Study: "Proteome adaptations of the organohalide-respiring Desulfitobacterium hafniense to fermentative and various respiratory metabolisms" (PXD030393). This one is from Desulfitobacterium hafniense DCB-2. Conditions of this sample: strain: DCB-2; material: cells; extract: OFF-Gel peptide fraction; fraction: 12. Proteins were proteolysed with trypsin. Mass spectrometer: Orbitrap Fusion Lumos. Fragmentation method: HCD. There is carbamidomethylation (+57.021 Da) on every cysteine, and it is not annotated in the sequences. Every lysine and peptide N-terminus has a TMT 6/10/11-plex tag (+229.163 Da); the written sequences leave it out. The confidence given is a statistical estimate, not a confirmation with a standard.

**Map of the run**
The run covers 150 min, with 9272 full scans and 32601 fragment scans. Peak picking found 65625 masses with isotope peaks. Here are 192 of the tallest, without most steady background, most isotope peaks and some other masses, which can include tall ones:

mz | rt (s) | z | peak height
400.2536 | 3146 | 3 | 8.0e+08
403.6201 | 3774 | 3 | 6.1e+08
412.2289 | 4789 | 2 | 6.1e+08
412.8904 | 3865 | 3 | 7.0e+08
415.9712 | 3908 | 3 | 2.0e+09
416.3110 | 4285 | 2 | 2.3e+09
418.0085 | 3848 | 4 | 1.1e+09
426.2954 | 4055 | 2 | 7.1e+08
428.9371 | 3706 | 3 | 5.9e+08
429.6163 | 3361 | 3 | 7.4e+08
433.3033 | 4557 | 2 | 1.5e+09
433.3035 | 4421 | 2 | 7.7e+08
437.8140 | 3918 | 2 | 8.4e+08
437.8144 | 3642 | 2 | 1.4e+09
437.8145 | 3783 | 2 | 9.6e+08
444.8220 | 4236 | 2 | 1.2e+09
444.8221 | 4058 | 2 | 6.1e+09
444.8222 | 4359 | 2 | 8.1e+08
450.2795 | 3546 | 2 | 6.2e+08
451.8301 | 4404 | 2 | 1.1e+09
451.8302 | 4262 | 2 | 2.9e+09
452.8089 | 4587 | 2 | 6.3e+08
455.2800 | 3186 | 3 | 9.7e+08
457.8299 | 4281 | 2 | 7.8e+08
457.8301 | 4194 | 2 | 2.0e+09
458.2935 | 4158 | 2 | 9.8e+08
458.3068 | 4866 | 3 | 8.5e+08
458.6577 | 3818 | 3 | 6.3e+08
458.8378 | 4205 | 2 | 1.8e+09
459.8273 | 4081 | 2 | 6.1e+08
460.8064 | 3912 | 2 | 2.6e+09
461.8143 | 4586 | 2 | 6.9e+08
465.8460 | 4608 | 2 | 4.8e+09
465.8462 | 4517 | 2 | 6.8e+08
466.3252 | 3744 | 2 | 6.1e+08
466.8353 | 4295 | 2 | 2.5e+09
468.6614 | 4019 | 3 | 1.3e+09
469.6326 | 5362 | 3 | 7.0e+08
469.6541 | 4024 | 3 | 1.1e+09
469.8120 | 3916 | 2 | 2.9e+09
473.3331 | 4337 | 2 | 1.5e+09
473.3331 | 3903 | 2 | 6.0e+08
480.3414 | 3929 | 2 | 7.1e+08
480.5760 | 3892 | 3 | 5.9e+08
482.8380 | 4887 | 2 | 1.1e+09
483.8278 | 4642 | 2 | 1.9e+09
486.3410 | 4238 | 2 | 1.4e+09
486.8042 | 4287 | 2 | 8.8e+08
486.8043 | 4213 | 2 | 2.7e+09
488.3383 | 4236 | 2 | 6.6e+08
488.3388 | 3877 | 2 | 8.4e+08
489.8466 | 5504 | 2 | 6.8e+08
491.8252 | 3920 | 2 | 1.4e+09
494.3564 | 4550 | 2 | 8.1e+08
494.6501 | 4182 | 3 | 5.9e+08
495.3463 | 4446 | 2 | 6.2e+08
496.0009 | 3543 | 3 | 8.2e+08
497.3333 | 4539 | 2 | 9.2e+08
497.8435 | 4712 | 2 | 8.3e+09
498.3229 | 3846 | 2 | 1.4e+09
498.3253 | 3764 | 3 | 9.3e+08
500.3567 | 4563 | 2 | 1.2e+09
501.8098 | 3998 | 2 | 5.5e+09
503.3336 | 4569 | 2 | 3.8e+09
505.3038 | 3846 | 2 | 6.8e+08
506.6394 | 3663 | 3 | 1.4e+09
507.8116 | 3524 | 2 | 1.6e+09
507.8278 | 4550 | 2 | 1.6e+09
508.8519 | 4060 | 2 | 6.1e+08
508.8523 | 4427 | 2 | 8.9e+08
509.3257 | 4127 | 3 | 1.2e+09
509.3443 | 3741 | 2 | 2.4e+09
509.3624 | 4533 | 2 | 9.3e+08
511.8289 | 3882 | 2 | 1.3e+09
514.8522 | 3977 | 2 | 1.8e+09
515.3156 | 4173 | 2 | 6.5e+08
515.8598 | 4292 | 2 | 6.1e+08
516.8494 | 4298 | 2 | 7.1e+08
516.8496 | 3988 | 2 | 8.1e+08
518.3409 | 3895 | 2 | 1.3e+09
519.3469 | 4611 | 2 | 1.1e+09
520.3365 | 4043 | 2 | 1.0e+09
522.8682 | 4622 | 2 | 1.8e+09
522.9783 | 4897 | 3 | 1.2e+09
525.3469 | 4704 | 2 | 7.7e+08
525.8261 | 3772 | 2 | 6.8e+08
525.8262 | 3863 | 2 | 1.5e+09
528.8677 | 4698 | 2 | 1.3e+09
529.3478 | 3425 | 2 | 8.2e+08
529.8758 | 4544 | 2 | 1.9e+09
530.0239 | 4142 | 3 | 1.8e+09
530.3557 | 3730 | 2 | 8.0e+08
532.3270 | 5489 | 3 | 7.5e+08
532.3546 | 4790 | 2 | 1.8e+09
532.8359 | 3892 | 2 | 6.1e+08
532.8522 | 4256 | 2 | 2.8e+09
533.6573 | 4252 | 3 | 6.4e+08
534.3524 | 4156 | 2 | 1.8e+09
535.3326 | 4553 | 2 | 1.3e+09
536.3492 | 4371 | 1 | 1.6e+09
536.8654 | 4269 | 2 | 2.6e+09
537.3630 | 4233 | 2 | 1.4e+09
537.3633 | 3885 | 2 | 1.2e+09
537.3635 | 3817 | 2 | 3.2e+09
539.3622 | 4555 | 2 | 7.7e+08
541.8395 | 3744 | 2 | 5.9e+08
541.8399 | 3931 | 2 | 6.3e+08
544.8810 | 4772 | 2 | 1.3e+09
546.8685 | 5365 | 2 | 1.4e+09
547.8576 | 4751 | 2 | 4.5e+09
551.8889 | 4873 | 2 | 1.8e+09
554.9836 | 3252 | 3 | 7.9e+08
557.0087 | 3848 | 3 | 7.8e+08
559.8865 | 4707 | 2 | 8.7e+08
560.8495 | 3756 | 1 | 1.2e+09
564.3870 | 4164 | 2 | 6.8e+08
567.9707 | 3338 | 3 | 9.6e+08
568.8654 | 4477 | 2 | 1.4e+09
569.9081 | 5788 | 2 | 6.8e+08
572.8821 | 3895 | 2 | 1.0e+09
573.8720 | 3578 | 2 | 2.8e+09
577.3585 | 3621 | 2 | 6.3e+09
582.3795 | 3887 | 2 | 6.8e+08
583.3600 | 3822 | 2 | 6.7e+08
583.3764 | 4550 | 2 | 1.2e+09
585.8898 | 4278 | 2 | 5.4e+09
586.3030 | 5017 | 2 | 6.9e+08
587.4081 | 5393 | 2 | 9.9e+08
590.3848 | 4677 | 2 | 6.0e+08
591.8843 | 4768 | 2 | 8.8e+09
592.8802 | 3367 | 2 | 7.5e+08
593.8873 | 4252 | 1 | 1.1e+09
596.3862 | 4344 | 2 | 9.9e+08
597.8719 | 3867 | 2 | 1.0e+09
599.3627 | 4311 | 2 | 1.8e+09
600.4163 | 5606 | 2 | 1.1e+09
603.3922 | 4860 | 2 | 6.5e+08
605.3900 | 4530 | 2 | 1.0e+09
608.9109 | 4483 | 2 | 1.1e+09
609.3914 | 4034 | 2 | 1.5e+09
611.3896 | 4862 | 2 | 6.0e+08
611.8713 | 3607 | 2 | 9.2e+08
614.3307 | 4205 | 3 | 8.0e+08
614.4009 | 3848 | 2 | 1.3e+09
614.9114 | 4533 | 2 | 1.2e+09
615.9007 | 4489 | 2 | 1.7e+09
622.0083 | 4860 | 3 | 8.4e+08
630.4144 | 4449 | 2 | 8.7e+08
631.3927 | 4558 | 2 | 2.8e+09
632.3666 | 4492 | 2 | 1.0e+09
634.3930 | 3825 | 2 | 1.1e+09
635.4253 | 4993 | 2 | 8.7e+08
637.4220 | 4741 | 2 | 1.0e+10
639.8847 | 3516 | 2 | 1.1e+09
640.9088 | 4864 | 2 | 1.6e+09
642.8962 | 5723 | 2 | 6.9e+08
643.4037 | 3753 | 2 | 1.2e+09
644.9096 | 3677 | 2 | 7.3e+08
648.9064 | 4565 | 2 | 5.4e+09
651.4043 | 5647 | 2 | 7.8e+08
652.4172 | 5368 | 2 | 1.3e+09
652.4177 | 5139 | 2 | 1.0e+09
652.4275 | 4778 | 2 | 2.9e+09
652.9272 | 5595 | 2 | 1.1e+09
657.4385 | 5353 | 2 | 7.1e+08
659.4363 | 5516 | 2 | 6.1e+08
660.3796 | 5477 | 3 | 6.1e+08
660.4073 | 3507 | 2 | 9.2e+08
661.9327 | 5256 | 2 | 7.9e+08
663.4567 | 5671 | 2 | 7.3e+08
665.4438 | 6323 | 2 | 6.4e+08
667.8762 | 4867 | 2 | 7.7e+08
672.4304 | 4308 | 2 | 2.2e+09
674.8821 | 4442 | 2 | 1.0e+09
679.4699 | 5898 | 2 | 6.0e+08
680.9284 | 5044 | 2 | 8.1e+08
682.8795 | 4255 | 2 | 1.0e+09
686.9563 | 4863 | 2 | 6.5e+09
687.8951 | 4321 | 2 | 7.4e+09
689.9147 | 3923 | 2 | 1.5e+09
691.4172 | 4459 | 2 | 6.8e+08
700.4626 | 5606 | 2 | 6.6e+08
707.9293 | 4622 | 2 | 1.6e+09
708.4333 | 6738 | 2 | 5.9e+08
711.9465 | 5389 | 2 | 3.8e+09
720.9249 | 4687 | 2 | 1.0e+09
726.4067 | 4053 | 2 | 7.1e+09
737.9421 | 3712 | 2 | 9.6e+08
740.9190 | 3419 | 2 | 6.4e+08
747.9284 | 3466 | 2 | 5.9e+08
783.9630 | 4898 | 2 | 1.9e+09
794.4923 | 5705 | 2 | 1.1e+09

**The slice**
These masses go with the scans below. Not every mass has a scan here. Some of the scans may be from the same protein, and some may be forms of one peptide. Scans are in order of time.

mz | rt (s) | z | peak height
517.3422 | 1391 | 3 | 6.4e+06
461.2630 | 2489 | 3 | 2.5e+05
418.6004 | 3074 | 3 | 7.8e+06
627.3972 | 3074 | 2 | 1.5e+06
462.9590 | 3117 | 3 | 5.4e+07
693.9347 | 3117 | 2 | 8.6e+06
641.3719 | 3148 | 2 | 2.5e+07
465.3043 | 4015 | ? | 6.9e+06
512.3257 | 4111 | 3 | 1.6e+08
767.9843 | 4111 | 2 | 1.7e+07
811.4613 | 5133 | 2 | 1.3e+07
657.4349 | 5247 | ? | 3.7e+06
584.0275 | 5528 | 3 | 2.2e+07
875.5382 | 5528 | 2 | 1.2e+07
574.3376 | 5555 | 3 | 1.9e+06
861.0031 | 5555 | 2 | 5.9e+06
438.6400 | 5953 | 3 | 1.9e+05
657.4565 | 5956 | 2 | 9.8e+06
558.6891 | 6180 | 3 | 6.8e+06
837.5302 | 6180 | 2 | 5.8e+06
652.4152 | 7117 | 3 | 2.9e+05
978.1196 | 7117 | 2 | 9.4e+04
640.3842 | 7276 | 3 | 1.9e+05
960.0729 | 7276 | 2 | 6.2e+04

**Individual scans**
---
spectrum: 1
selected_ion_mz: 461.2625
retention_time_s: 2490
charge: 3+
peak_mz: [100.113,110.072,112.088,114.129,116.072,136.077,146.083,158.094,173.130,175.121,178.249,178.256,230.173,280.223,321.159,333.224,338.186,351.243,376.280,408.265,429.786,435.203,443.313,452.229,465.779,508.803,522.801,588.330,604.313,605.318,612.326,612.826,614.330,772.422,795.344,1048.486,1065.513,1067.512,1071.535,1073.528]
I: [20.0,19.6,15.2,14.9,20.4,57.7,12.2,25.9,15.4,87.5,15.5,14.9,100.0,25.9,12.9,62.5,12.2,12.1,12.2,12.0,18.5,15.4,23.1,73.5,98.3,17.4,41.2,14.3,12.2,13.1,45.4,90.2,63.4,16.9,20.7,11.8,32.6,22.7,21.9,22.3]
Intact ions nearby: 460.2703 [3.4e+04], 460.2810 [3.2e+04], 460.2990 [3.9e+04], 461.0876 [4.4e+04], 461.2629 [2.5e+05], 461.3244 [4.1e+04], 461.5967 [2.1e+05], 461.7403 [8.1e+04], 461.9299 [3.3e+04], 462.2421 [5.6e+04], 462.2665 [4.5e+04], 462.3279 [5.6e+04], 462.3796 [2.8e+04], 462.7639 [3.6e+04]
Marked peaks: 175.121 [y1 +R]; 338.186 [y2 +Y]; 452.229 [y3 +N]; 795.344 [y6 +NND]; 351.243 [b2^2 +KN]; 408.265 [b3^2 +N]; 465.779 [b4^2 +D]; 522.801 [b5^2 +N]; 158.094 [y1-NH3]; 321.159 [y2-NH3]; 435.203 [y3-NH3]; 112.088 [immonium R-NH3]; 136.077 [immonium Y]; 230.173 [cleaved tag]
Suggested sequence: KNNDNYR, 99%
Source protein: Putative ATP-dependent helicase (Dhaf_4009, B8FT03)

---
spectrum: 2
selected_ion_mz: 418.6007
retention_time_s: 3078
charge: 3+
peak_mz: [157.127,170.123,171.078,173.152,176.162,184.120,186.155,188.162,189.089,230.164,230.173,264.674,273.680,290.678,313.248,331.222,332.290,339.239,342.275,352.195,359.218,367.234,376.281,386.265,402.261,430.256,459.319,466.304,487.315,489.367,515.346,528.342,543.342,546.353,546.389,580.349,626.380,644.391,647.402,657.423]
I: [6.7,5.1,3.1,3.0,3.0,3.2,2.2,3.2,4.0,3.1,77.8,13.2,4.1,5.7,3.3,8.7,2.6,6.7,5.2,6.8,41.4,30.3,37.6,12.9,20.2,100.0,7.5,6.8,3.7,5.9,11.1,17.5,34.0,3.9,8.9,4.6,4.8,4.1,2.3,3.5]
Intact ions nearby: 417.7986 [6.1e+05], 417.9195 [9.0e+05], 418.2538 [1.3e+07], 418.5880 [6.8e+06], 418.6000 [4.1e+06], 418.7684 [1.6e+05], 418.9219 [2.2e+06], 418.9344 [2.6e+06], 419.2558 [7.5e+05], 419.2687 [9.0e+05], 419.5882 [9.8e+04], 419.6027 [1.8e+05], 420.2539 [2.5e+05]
Marked peaks: 376.281 [y1 +K]; 489.367 [y2 +L]; 546.389 [y3 +G]; 367.234 [b1 +H]; 184.120 [b1^2]; 466.304 [b2 +V]; 580.349 [b3 +N]; 290.678 [b3^2]; 657.423 [y4-NH3]; 339.239 [a1]; 230.173 [cleaved tag]
Suggested sequence: HVNQGLK, 99%
Source protein: Protein translocase subunit SecA (secA, Q24MT3)

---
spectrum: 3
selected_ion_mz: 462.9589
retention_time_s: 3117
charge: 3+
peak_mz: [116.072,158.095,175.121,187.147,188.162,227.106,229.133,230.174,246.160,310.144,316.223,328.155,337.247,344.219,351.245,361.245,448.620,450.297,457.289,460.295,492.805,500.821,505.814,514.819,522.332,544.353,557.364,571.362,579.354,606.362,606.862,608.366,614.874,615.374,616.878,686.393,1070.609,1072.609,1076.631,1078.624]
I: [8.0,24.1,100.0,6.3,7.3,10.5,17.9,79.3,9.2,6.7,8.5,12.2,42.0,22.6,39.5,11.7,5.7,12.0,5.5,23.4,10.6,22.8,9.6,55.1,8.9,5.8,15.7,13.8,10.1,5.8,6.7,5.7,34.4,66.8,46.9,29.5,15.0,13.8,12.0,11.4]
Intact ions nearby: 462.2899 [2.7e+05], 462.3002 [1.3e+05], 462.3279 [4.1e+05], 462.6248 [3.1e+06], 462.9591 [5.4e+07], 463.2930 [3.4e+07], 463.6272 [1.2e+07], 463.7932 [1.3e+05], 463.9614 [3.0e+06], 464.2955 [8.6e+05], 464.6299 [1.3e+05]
Marked peaks: 175.121 [y1 +R]; 246.160 [y2 +A]; 460.295 [y4 +TI]; 686.393 [y6 +PE]; 522.332 [y7^2 +K]; 344.219 [b1 +N]; 351.245 [b2^2 +K]; 514.819 [b5^2 +PET]; 571.362 [b6^2 +I]; 158.095 [y1-NH3]; 229.133 [y2-NH3]; 505.814 [b5-H2O^2]; 316.223 [a1]; 457.289 [prec-NH3^3]; 227.106 [int PE]; 310.144 [int PET-H2O]; 328.155 [int PET]; 230.174 [cleaved tag]
Suggested sequence: NKPETIAR, 99%
Source protein: Transcriptional regulator, GntR family (Dhaf_4635, B8FXN5)

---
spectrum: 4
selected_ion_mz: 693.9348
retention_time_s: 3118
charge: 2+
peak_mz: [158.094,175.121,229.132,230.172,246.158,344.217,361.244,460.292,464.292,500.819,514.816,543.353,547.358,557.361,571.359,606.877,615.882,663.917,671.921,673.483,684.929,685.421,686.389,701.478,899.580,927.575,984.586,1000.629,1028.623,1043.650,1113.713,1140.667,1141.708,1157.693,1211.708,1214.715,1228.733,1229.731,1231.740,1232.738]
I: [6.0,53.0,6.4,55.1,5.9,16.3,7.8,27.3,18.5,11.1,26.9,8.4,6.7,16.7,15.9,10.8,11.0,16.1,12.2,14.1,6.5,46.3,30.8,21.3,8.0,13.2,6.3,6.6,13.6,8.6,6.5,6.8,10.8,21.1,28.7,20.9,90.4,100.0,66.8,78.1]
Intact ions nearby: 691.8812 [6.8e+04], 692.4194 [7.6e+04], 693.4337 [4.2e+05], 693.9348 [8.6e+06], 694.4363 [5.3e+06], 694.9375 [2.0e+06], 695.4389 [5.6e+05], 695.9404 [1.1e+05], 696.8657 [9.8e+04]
The same neutral mass as scan 3, in a different charge state and at about the same time. Recurring here: scan 3's b1, b5^2, b6^2, y1, y2, y4 and y6.
Marked peaks: 175.121 [y1 +R]; 246.158 [y2 +A]; 460.292 [y4 +TI]; 686.389 [y6 +PE]; 1043.650 [y7 +K]; 344.217 [b1 +N]; 701.478 [b2 +K]; 927.575 [b4 +PE]; 464.292 [b4^2]; 1028.623 [b5 +T]; 514.816 [b5^2]; 1141.708 [b6 +I]; 571.359 [b6^2]; 606.877 [b7^2 +A]; 158.094 [y1-NH3]; 229.132 [y2-NH3]; 673.483 [a2]; 899.580 [a4]; 1000.629 [a5]; 1113.713 [a6]; 684.929 [prec-H2O^2]; 685.421 [prec-NH3^2]; 230.172 [cleaved tag]
Suggested sequence: NKPETIAR, 99%
Source protein: Transcriptional regulator, GntR family (Dhaf_4635, B8FXN5)

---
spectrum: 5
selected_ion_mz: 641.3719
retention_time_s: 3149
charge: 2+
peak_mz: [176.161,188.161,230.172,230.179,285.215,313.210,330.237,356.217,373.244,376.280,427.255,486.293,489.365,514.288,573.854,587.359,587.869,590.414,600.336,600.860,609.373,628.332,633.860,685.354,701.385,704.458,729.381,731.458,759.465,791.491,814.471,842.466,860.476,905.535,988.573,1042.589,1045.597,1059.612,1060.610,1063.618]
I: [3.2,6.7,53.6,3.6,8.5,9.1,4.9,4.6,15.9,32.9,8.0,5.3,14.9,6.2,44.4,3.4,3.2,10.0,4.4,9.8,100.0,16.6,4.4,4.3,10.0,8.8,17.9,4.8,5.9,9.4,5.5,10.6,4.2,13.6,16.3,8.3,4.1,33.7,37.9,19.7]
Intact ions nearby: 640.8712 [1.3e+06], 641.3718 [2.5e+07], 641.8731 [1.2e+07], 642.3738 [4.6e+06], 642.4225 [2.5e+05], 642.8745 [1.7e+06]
Marked peaks: 376.280 [y1 +K]; 489.365 [y2 +I]; 590.414 [y3 +T]; 704.458 [y4 +N]; 791.491 [y5 +S]; 905.535 [y6 +N]; 427.255 [b2-CH4SO]; 514.288 [b3-CH4SO]; 628.332 [b4-CH4SO]; 729.381 [b5-CH4SO]; 842.466 [b6-CH4SO]; 609.373 [prec-CH4SO^2]; 230.172 [cleaved tag]
Suggested sequence: M[Oxidation]NSNTIK, 99%
Source protein: Dihydroxy-acid dehydratase (ilvD, B8FU95)

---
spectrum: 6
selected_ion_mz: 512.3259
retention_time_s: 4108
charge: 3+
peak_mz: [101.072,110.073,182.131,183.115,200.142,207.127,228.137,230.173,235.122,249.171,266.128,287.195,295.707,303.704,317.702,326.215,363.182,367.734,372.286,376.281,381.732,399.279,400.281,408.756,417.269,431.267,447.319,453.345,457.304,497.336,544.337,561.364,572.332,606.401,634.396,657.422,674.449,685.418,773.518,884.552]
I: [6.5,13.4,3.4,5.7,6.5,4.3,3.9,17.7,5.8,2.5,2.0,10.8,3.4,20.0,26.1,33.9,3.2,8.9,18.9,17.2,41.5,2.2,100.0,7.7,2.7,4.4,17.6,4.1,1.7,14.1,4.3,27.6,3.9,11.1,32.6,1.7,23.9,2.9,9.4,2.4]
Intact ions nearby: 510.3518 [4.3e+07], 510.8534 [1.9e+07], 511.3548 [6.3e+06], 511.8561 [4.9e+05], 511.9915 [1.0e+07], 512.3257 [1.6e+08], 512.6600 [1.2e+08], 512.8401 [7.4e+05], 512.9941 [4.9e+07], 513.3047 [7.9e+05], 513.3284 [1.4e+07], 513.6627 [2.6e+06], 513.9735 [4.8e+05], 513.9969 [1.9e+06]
Marked peaks: 376.281 [y1 +K]; 447.319 [y2 +A]; 561.364 [y3 +N]; 674.449 [y4 +L]; 773.518 [y5 +V]; 287.195 [b1 +G]; 400.281 [b2 +I]; 497.336 [b3 +P]; 634.396 [b4 +H]; 317.702 [b4^2]; 381.732 [b5^2 +Q]; 431.267 [b6^2 +V]; 544.337 [y3-NH3]; 657.422 [y4-NH3]; 884.552 [y6-NH3]; 372.286 [a2]; 606.401 [a4]; 200.142 [int QV-CO]; 207.127 [int PH-CO]; 228.137 [int QV]; 235.122 [int PH]; 266.128 [int HQ]; 363.182 [int PHQ]; 101.072 [immonium Q]; 110.073 [immonium H]; 230.173 [cleaved tag]
Suggested sequence: GIPHQVLNAK, 99%
Source protein: Protein translocase subunit SecA (secA, Q24MT3)

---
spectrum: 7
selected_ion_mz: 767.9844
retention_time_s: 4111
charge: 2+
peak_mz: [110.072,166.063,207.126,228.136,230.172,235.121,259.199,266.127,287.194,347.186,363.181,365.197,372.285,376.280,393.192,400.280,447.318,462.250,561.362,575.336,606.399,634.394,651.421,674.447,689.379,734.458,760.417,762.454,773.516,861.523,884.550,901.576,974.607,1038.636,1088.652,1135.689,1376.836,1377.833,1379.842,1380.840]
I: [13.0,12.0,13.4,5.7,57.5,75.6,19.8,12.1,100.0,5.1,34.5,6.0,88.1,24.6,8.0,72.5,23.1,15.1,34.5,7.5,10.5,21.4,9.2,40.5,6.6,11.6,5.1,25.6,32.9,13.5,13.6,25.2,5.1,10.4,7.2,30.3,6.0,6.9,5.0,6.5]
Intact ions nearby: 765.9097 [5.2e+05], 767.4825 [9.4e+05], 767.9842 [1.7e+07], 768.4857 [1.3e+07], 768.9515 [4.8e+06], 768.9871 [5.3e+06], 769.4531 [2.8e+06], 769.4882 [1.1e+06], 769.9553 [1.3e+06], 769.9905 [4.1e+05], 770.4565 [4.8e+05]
Same neutral mass as scan 6, at another charge and at about the same time. Recurring here: that scan's b1, b2, b4, y1, y2, y3, y4 and y5.
Marked peaks: 376.280 [y1 +K]; 447.318 [y2 +A]; 561.362 [y3 +N]; 674.447 [y4 +L]; 773.516 [y5 +V]; 901.576 [y6 +Q]; 1038.636 [y7 +H]; 1135.689 [y8 +P]; 287.194 [b1 +G]; 400.280 [b2 +I]; 634.394 [b4 +PH]; 762.454 [b5 +Q]; 861.523 [b6 +V]; 974.607 [b7 +L]; 1088.652 [b8 +N]; 884.550 [y6-NH3]; 259.199 [a1]; 372.285 [a2]; 606.399 [a4]; 734.458 [a5]; 207.126 [int PH-CO]; 228.136 [int QV]; 235.121 [int PH]; 266.127 [int HQ]; 363.181 [int PHQ]; 365.197 [int HQV]; 462.250 [int PHQV]; 575.336 [int PHQVL]; 689.379 [int PHQVLN]; 110.072 [immonium H]; 230.172 [cleaved tag]
Suggested sequence: GIPHQVLNAK, 99%
Source protein: Protein translocase subunit SecA (secA, Q24MT3)

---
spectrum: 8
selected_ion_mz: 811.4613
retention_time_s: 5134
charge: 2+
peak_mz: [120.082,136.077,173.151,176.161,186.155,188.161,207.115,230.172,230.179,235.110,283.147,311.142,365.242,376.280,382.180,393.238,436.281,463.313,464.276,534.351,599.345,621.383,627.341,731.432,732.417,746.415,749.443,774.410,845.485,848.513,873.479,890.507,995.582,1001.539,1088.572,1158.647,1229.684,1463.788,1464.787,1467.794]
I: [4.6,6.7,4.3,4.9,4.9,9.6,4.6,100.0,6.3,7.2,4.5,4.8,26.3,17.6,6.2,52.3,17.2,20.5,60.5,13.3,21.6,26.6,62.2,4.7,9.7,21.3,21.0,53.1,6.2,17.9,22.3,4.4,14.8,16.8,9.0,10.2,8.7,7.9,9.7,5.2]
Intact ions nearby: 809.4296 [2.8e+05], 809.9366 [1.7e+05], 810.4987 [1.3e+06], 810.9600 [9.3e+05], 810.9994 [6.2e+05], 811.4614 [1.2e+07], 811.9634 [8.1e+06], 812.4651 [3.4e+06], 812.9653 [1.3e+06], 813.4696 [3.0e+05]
Marked peaks: 376.280 [y1 +K]; 463.313 [y2 +S]; 534.351 [y3 +A]; 621.383 [y4 +S]; 749.443 [y5 +Q]; 848.513 [y6 +V]; 995.582 [y7 +F]; 1158.647 [y8 +Y]; 1229.684 [y9 +A]; 393.238 [b1 +Y]; 464.276 [b2 +A]; 627.341 [b3 +Y]; 774.410 [b4 +F]; 873.479 [b5 +V]; 1001.539 [b6 +Q]; 1088.572 [b7 +S]; 731.432 [y5-H2O]; 732.417 [y5-NH3]; 365.242 [a1]; 436.281 [a2]; 599.345 [a3]; 746.415 [a4]; 845.485 [a5]; 207.115 [int AY-CO]; 235.110 [int AY]; 283.147 [int YF-CO]; 311.142 [int YF]; 382.180 [int AYF]; 120.082 [immonium F]; 136.077 [immonium Y]; 230.172 [cleaved tag]
Suggested sequence: YAYFVQSASK, 99%
Source protein: Dihydroxy-acid dehydratase (ilvD, B8FU95)

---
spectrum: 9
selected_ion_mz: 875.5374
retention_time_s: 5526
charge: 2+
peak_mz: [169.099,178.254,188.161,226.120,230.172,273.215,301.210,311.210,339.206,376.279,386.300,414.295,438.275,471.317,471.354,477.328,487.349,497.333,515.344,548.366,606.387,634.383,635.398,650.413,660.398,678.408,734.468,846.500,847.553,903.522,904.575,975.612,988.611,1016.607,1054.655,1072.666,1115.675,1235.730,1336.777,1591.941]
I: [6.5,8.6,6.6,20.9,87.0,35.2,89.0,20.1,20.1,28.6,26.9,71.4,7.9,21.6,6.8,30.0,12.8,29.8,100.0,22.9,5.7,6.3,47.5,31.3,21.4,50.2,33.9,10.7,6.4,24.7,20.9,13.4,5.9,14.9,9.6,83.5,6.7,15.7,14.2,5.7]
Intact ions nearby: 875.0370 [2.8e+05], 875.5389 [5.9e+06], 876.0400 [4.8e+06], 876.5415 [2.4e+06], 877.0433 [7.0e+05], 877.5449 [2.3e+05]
Marked peaks: 376.279 [y1 +K]; 477.328 [y2 +T]; 548.366 [y3 +A]; 635.398 [y4 +S]; 734.468 [y5 +V]; 847.553 [y6 +I]; 904.575 [y7 +G]; 975.612 [y8 +A]; 1072.666 [y9 +P]; 1235.730 [y10 +Y]; 1336.777 [y11 +T]; 301.210 [b1 +A]; 414.295 [b2 +I]; 515.344 [b3 +T]; 678.408 [b4 +Y]; 846.500 [b6 +PA]; 903.522 [b7 +G]; 1016.607 [b8 +I]; 1115.675 [b9 +V]; 1054.655 [y9-H2O]; 497.333 [b3-H2O]; 660.398 [b4-H2O]; 273.215 [a1]; 386.300 [a2]; 487.349 [a3]; 650.413 [a4]; 988.611 [a8]; 169.099 [int PA]; 226.120 [int PAG]; 339.206 [int PAGI]; 438.275 [int PAGIV]; 230.172 [cleaved tag]
Suggested sequence: AITYPAGIVSATK, 99%
Source protein: Molybdenum ABC transporter, periplasmic molybdate-binding protein (Dhaf_4560, B8FWR3)

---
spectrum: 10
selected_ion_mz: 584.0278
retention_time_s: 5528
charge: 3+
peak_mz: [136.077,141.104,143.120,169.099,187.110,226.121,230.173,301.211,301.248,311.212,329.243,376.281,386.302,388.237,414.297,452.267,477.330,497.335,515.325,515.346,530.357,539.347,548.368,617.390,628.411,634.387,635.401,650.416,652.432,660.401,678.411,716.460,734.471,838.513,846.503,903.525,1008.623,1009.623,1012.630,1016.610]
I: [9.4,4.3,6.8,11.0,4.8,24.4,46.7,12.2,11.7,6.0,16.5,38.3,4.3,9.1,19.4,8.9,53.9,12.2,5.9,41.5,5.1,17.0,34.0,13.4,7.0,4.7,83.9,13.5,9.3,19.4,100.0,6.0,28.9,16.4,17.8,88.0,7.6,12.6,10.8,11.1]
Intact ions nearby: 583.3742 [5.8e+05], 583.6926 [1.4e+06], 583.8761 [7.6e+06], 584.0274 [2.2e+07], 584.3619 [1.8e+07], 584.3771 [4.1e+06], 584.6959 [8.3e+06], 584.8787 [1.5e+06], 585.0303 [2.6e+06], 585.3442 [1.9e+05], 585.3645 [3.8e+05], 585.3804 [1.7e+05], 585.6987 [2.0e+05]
Same neutral mass as scan 9, at another charge and at about the same time. Shared peaks include that scan's b6, b7, b8, y1, y2, y3, y4 and y5.
Marked peaks: 376.281 [y1 +K]; 477.330 [y2 +T]; 548.368 [y3 +A]; 635.401 [y4 +S]; 734.471 [y5 +V]; 301.211 [b1 +A]; 414.297 [b2 +I]; 515.346 [b3 +T]; 678.411 [b4 +Y]; 846.503 [b6 +PA]; 903.525 [b7 +G]; 1016.610 [b8 +I]; 530.357 [y3-H2O]; 617.390 [y4-H2O]; 716.460 [y5-H2O]; 497.335 [b3-H2O]; 660.401 [b4-H2O]; 386.302 [a2]; 650.416 [a4]; 141.104 [int PA-CO]; 169.099 [int PA]; 187.110 [int VS]; 226.121 [int PAG]; 136.077 [immonium Y]; 230.173 [cleaved tag]
Suggested sequence: AITYPAGIVSATK, 99%
Source protein: Molybdenum ABC transporter, periplasmic molybdate-binding protein (Dhaf_4560, B8FWR3)

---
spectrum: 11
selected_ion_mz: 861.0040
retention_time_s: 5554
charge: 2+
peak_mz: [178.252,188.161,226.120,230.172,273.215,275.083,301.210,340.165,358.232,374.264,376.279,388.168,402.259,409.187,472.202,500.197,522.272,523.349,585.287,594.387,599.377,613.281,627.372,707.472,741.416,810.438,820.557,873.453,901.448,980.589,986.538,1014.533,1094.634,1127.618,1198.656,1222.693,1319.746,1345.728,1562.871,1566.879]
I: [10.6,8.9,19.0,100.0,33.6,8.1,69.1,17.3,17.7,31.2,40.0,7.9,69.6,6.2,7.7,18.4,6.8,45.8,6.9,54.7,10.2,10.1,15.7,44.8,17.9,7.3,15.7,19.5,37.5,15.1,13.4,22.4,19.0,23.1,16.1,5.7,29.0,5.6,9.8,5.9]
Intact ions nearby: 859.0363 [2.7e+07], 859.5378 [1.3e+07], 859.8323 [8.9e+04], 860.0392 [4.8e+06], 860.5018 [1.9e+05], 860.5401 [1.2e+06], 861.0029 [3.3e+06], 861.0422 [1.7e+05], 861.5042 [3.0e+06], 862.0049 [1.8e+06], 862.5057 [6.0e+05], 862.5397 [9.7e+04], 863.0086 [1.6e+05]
Marked peaks: 376.279 [y1 +K]; 523.349 [y2 +F]; 594.387 [y3 +A]; 707.472 [y4 +L]; 820.557 [y5 +I]; 980.589 [y6 +C]; 1094.634 [y7 +N]; 1222.693 [y8 +Q]; 1319.746 [y9 +P]; 301.210 [b1 +A]; 402.259 [b2 +T]; 627.372 [b4 +PQ]; 741.416 [b5 +N]; 901.448 [b6 +C]; 1014.533 [b7 +I]; 1127.618 [b8 +L]; 1198.656 [b9 +A]; 1345.728 [b10 +F]; 273.215 [a1]; 374.264 [a2]; 599.377 [a4]; 873.453 [a6]; 986.538 [a7]; 226.120 [int PQ]; 275.083 [int NC]; 340.165 [int PQN]; 388.168 [int NCI]; 500.197 [int PQNC]; 613.281 [int PQNCI]; 230.172 [cleaved tag]
Suggested sequence: ATPQNCILAFK, 99%
Source protein: SHOCT domain-containing protein (Dhaf_2151, B8FS47)

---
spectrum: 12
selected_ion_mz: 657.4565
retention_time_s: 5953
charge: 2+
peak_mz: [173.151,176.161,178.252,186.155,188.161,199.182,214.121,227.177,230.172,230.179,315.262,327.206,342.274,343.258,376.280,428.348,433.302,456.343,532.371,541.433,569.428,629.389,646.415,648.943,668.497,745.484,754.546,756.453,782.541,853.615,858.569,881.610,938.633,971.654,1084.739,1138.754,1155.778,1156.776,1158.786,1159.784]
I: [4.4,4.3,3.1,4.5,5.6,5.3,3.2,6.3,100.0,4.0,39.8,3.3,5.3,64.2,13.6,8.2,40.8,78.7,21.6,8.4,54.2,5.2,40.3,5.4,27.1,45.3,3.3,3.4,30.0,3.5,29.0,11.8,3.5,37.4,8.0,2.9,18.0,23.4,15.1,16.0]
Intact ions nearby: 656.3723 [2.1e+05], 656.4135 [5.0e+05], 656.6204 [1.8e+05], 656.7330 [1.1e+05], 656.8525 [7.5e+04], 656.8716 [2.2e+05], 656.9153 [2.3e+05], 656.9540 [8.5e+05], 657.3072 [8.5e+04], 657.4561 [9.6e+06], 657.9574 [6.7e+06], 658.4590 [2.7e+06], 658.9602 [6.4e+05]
Marked peaks: 376.280 [y1 +K]; 433.302 [y2 +G]; 532.371 [y3 +V]; 646.415 [y4 +N]; 745.484 [y5 +V]; 858.569 [y6 +I]; 971.654 [y7 +L]; 343.258 [b1 +I]; 456.343 [b2 +L]; 569.428 [b3 +I]; 668.497 [b4 +V]; 782.541 [b5 +N]; 881.610 [b6 +V]; 938.633 [b7 +G]; 629.389 [y4-NH3]; 315.262 [a1]; 428.348 [a2]; 541.433 [a3]; 754.546 [a5]; 853.615 [a6]; 648.943 [prec-NH3^2]; 199.182 [int LI-CO]; 214.121 [int VN]; 227.177 [int LI]; 327.206 [int IVN]; 230.172 [cleaved tag]
Suggested sequence: ILIVNVGK, 99%
Source protein: Putative ATP-dependent helicase (Dhaf_4009, B8FT03)

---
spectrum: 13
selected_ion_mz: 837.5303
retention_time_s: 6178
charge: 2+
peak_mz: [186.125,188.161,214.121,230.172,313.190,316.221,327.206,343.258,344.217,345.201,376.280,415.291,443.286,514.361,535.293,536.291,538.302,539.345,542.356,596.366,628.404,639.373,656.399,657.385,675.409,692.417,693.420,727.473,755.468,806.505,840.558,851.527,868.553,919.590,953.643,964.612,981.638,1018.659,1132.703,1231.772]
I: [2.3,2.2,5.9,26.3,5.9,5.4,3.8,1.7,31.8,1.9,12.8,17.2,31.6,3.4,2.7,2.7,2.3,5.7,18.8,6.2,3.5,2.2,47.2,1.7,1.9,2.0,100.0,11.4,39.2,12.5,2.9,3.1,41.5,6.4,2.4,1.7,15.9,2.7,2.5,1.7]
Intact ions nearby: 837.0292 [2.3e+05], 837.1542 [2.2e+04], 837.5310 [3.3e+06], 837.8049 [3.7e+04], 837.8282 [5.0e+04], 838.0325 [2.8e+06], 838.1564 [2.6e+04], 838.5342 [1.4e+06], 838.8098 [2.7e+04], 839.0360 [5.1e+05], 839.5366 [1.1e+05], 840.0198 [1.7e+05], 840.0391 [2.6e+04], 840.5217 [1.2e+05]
Marked peaks: 376.280 [y1 +K]; 539.345 [y2 +Y]; 596.366 [y3 +G]; 693.420 [y4 +P]; 806.505 [y5 +I]; 919.590 [y6 +L]; 1018.659 [y7 +V]; 1132.703 [y8 +N]; 1231.772 [y9 +V]; 344.217 [b1 +N]; 443.286 [b2 +V]; 542.356 [b3 +V]; 656.399 [b4 +N]; 755.468 [b5 +V]; 868.553 [b6 +L]; 981.638 [b7 +I]; 675.409 [y4-H2O]; 639.373 [b4-NH3]; 851.527 [b6-NH3]; 964.612 [b7-NH3]; 316.221 [a1]; 415.291 [a2]; 514.361 [a3]; 628.404 [a4]; 727.473 [a5]; 840.558 [a6]; 953.643 [a7]; 186.125 [int VN-CO]; 214.121 [int VN]; 313.190 [int VVN]; 327.206 [int NVL]; 230.172 [cleaved tag]
Suggested sequence: NVVNVLIPGYK, 99%
Source protein: Putative ATP-dependent helicase (Dhaf_4009, B8FT03)

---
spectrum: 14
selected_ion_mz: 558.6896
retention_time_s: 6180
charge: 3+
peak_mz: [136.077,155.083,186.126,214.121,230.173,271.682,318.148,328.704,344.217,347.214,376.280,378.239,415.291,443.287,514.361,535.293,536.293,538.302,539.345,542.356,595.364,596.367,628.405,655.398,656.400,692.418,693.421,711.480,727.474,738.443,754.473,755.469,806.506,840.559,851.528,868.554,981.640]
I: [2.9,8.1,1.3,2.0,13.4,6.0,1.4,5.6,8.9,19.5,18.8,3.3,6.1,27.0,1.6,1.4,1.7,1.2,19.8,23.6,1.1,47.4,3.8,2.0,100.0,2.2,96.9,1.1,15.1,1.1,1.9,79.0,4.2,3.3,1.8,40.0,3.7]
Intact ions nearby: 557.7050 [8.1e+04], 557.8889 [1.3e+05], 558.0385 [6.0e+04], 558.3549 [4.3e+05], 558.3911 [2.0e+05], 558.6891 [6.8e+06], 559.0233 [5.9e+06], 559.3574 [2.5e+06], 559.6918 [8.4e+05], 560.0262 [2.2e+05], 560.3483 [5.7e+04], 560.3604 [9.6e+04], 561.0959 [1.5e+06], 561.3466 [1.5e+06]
The same neutral mass as scan 13, in a different charge state and at about the same time. The peaks in common include that scan's b5, b6, b7, y1, y2, y3, y4 and y5.
Marked peaks: 376.280 [y1 +K]; 539.345 [y2 +Y]; 596.367 [y3 +G]; 693.421 [y4 +P]; 347.214 [y4^2]; 806.506 [y5 +I]; 378.239 [y8^3 +NVL]; 344.217 [b1 +N]; 443.287 [b2 +V]; 542.356 [b3 +V]; 656.400 [b4 +N]; 755.469 [b5 +V]; 868.554 [b6 +L]; 981.640 [b7 +I]; 738.443 [b5-NH3]; 851.528 [b6-NH3]; 415.291 [a2]; 514.361 [a3]; 628.405 [a4]; 727.474 [a5]; 840.559 [a6]; 155.083 [int PG]; 186.126 [int VN-CO]; 214.121 [int VN]; 318.148 [int PGY]; 136.077 [immonium Y]; 230.173 [cleaved tag]
Suggested sequence: NVVNVLIPGYK, 99%
Source protein: Putative ATP-dependent helicase (Dhaf_4009, B8FT03)

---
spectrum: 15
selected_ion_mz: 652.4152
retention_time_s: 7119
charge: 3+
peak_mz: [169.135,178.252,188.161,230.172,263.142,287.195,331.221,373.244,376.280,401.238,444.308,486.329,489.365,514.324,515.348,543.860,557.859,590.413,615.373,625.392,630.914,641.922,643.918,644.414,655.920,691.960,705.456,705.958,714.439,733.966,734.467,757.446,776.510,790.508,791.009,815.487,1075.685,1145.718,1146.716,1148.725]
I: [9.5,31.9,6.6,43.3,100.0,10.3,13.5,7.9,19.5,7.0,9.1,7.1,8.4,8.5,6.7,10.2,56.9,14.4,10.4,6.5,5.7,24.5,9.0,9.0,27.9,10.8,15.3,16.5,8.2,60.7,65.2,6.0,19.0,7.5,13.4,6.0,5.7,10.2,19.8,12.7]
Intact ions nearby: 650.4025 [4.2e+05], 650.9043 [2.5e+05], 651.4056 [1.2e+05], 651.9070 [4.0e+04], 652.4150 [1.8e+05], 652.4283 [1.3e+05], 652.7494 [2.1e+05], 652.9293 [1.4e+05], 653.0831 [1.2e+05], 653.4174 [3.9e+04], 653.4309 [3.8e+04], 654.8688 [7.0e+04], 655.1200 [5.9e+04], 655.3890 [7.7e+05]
Marked peaks: 263.142 [y2 +PF]; 331.221 [b1 +T]; 444.308 [b2 +L]; 515.348 [b3 +A]; 757.446 [b5 +QN]; 557.859 [b6^2 +K]; 655.920 [b8^2 +PV]; 705.456 [b9^2 +V]; 733.966 [b10^2 +G]; 790.508 [b11^2 +L]; 625.392 [b4-H2O]; 230.172 [cleaved tag]; 705.958 [b9^2+i]; 734.467 [b10^2+i]; 791.009 [b11^2+i]
Suggested sequence: TLAQNKPVVGLLPF, 99%
Source protein: 2-isopropylmalate synthase (Dhaf_2055, B8FRV4)

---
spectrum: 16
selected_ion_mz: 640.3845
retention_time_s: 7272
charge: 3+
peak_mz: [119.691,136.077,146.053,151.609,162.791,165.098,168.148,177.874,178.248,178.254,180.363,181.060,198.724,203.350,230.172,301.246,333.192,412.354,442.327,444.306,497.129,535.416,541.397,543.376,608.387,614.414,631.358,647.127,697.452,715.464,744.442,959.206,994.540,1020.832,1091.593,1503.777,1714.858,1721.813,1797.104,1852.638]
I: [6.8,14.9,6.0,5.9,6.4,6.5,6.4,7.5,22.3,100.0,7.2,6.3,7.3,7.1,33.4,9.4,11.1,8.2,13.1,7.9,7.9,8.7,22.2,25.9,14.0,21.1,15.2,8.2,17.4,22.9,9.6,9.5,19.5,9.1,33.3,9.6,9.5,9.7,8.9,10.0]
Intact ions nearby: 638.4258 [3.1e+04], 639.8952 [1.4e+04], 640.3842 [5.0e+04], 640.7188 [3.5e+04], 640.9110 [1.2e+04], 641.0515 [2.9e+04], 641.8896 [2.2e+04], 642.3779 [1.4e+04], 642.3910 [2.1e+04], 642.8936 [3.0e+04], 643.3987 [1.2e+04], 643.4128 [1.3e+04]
Marked peaks: 333.192 [y3 +TGR]; 631.358 [y6 +NAL]; 744.442 [y7 +L]; 994.540 [y9 +SY]; 1091.593 [y10 +P]; 444.306 [b2 +TL]; 543.376 [b3 +V]; 614.414 [b4 +A]; 715.464 [b5 +T]; 697.452 [b5-H2O]; 136.077 [immonium Y]; 230.172 [cleaved tag]
Suggested sequence: TLVATLPSYLNALTGR, 99%
Source protein: Protein translocase subunit SecA (secA, Q24MT3)

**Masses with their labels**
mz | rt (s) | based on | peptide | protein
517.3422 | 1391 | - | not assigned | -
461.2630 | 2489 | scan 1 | KNNDNYR | Putative ATP-dependent helicase (B8FT03)
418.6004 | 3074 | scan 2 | HVNQGLK | secA
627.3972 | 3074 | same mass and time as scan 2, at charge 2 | HVNQGLK | secA
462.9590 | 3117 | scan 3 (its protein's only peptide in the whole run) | NKPETIAR | Transcriptional regulator, GntR family (B8FXN5) (rests on one peptide)
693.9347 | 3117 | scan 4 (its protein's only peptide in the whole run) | NKPETIAR | Transcriptional regulator, GntR family (B8FXN5) (rests on one peptide)
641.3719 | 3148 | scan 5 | M[Oxidation]NSNTIK | ilvD
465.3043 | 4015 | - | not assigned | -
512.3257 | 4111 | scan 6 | GIPHQVLNAK | secA
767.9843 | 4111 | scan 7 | GIPHQVLNAK | secA
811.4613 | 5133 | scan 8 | YAYFVQSASK | ilvD
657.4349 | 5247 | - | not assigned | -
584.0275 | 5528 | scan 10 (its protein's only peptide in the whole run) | AITYPAGIVSATK | Molybdenum ABC transporter, periplasmic molybdate-binding protein (B8FWR3) (rests on one peptide)
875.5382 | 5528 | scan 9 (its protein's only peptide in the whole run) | AITYPAGIVSATK | Molybdenum ABC transporter, periplasmic molybdate-binding protein (B8FWR3) (rests on one peptide)
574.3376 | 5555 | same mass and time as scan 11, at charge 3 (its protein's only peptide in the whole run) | ATPQNCILAFK | SHOCT domain-containing protein (B8FS47) (rests on one peptide)
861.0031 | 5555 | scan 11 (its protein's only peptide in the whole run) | ATPQNCILAFK | SHOCT domain-containing protein (B8FS47) (rests on one peptide)
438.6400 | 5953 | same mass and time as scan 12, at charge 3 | ILIVNVGK | Putative ATP-dependent helicase (B8FT03)
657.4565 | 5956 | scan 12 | ILIVNVGK | Putative ATP-dependent helicase (B8FT03)
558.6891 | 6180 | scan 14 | NVVNVLIPGYK | Putative ATP-dependent helicase (B8FT03)
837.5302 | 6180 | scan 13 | NVVNVLIPGYK | Putative ATP-dependent helicase (B8FT03)
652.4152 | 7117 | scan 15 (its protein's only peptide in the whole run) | TLAQNKPVVGLLPF | 2-isopropylmalate synthase (B8FRV4) (rests on one peptide)
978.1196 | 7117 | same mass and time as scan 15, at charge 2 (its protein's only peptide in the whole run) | TLAQNKPVVGLLPF | 2-isopropylmalate synthase (B8FRV4) (rests on one peptide)
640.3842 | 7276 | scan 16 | TLVATLPSYLNALTGR | secA
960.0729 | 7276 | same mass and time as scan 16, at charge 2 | TLVATLPSYLNALTGR | secA

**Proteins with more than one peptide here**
- Scans 1, 12, 13 and 14: 3 peptides of Putative ATP-dependent helicase (Dhaf_4009, B8FT03). These scans cover residues 52-70 and 417-423 of its 677 residues.
- Scans 2, 6, 7 and 16: 3 peptides of Protein translocase subunit SecA (secA, Q24MT3). These scans cover residues 106-121, 288-294 and 452-461 of its 834 residues.
- Scans 5 and 8: 2 peptides of Dihydroxy-acid dehydratase (ilvD, B8FU95). These scans cover residues 1-7 and 545-554 of its 563 residues.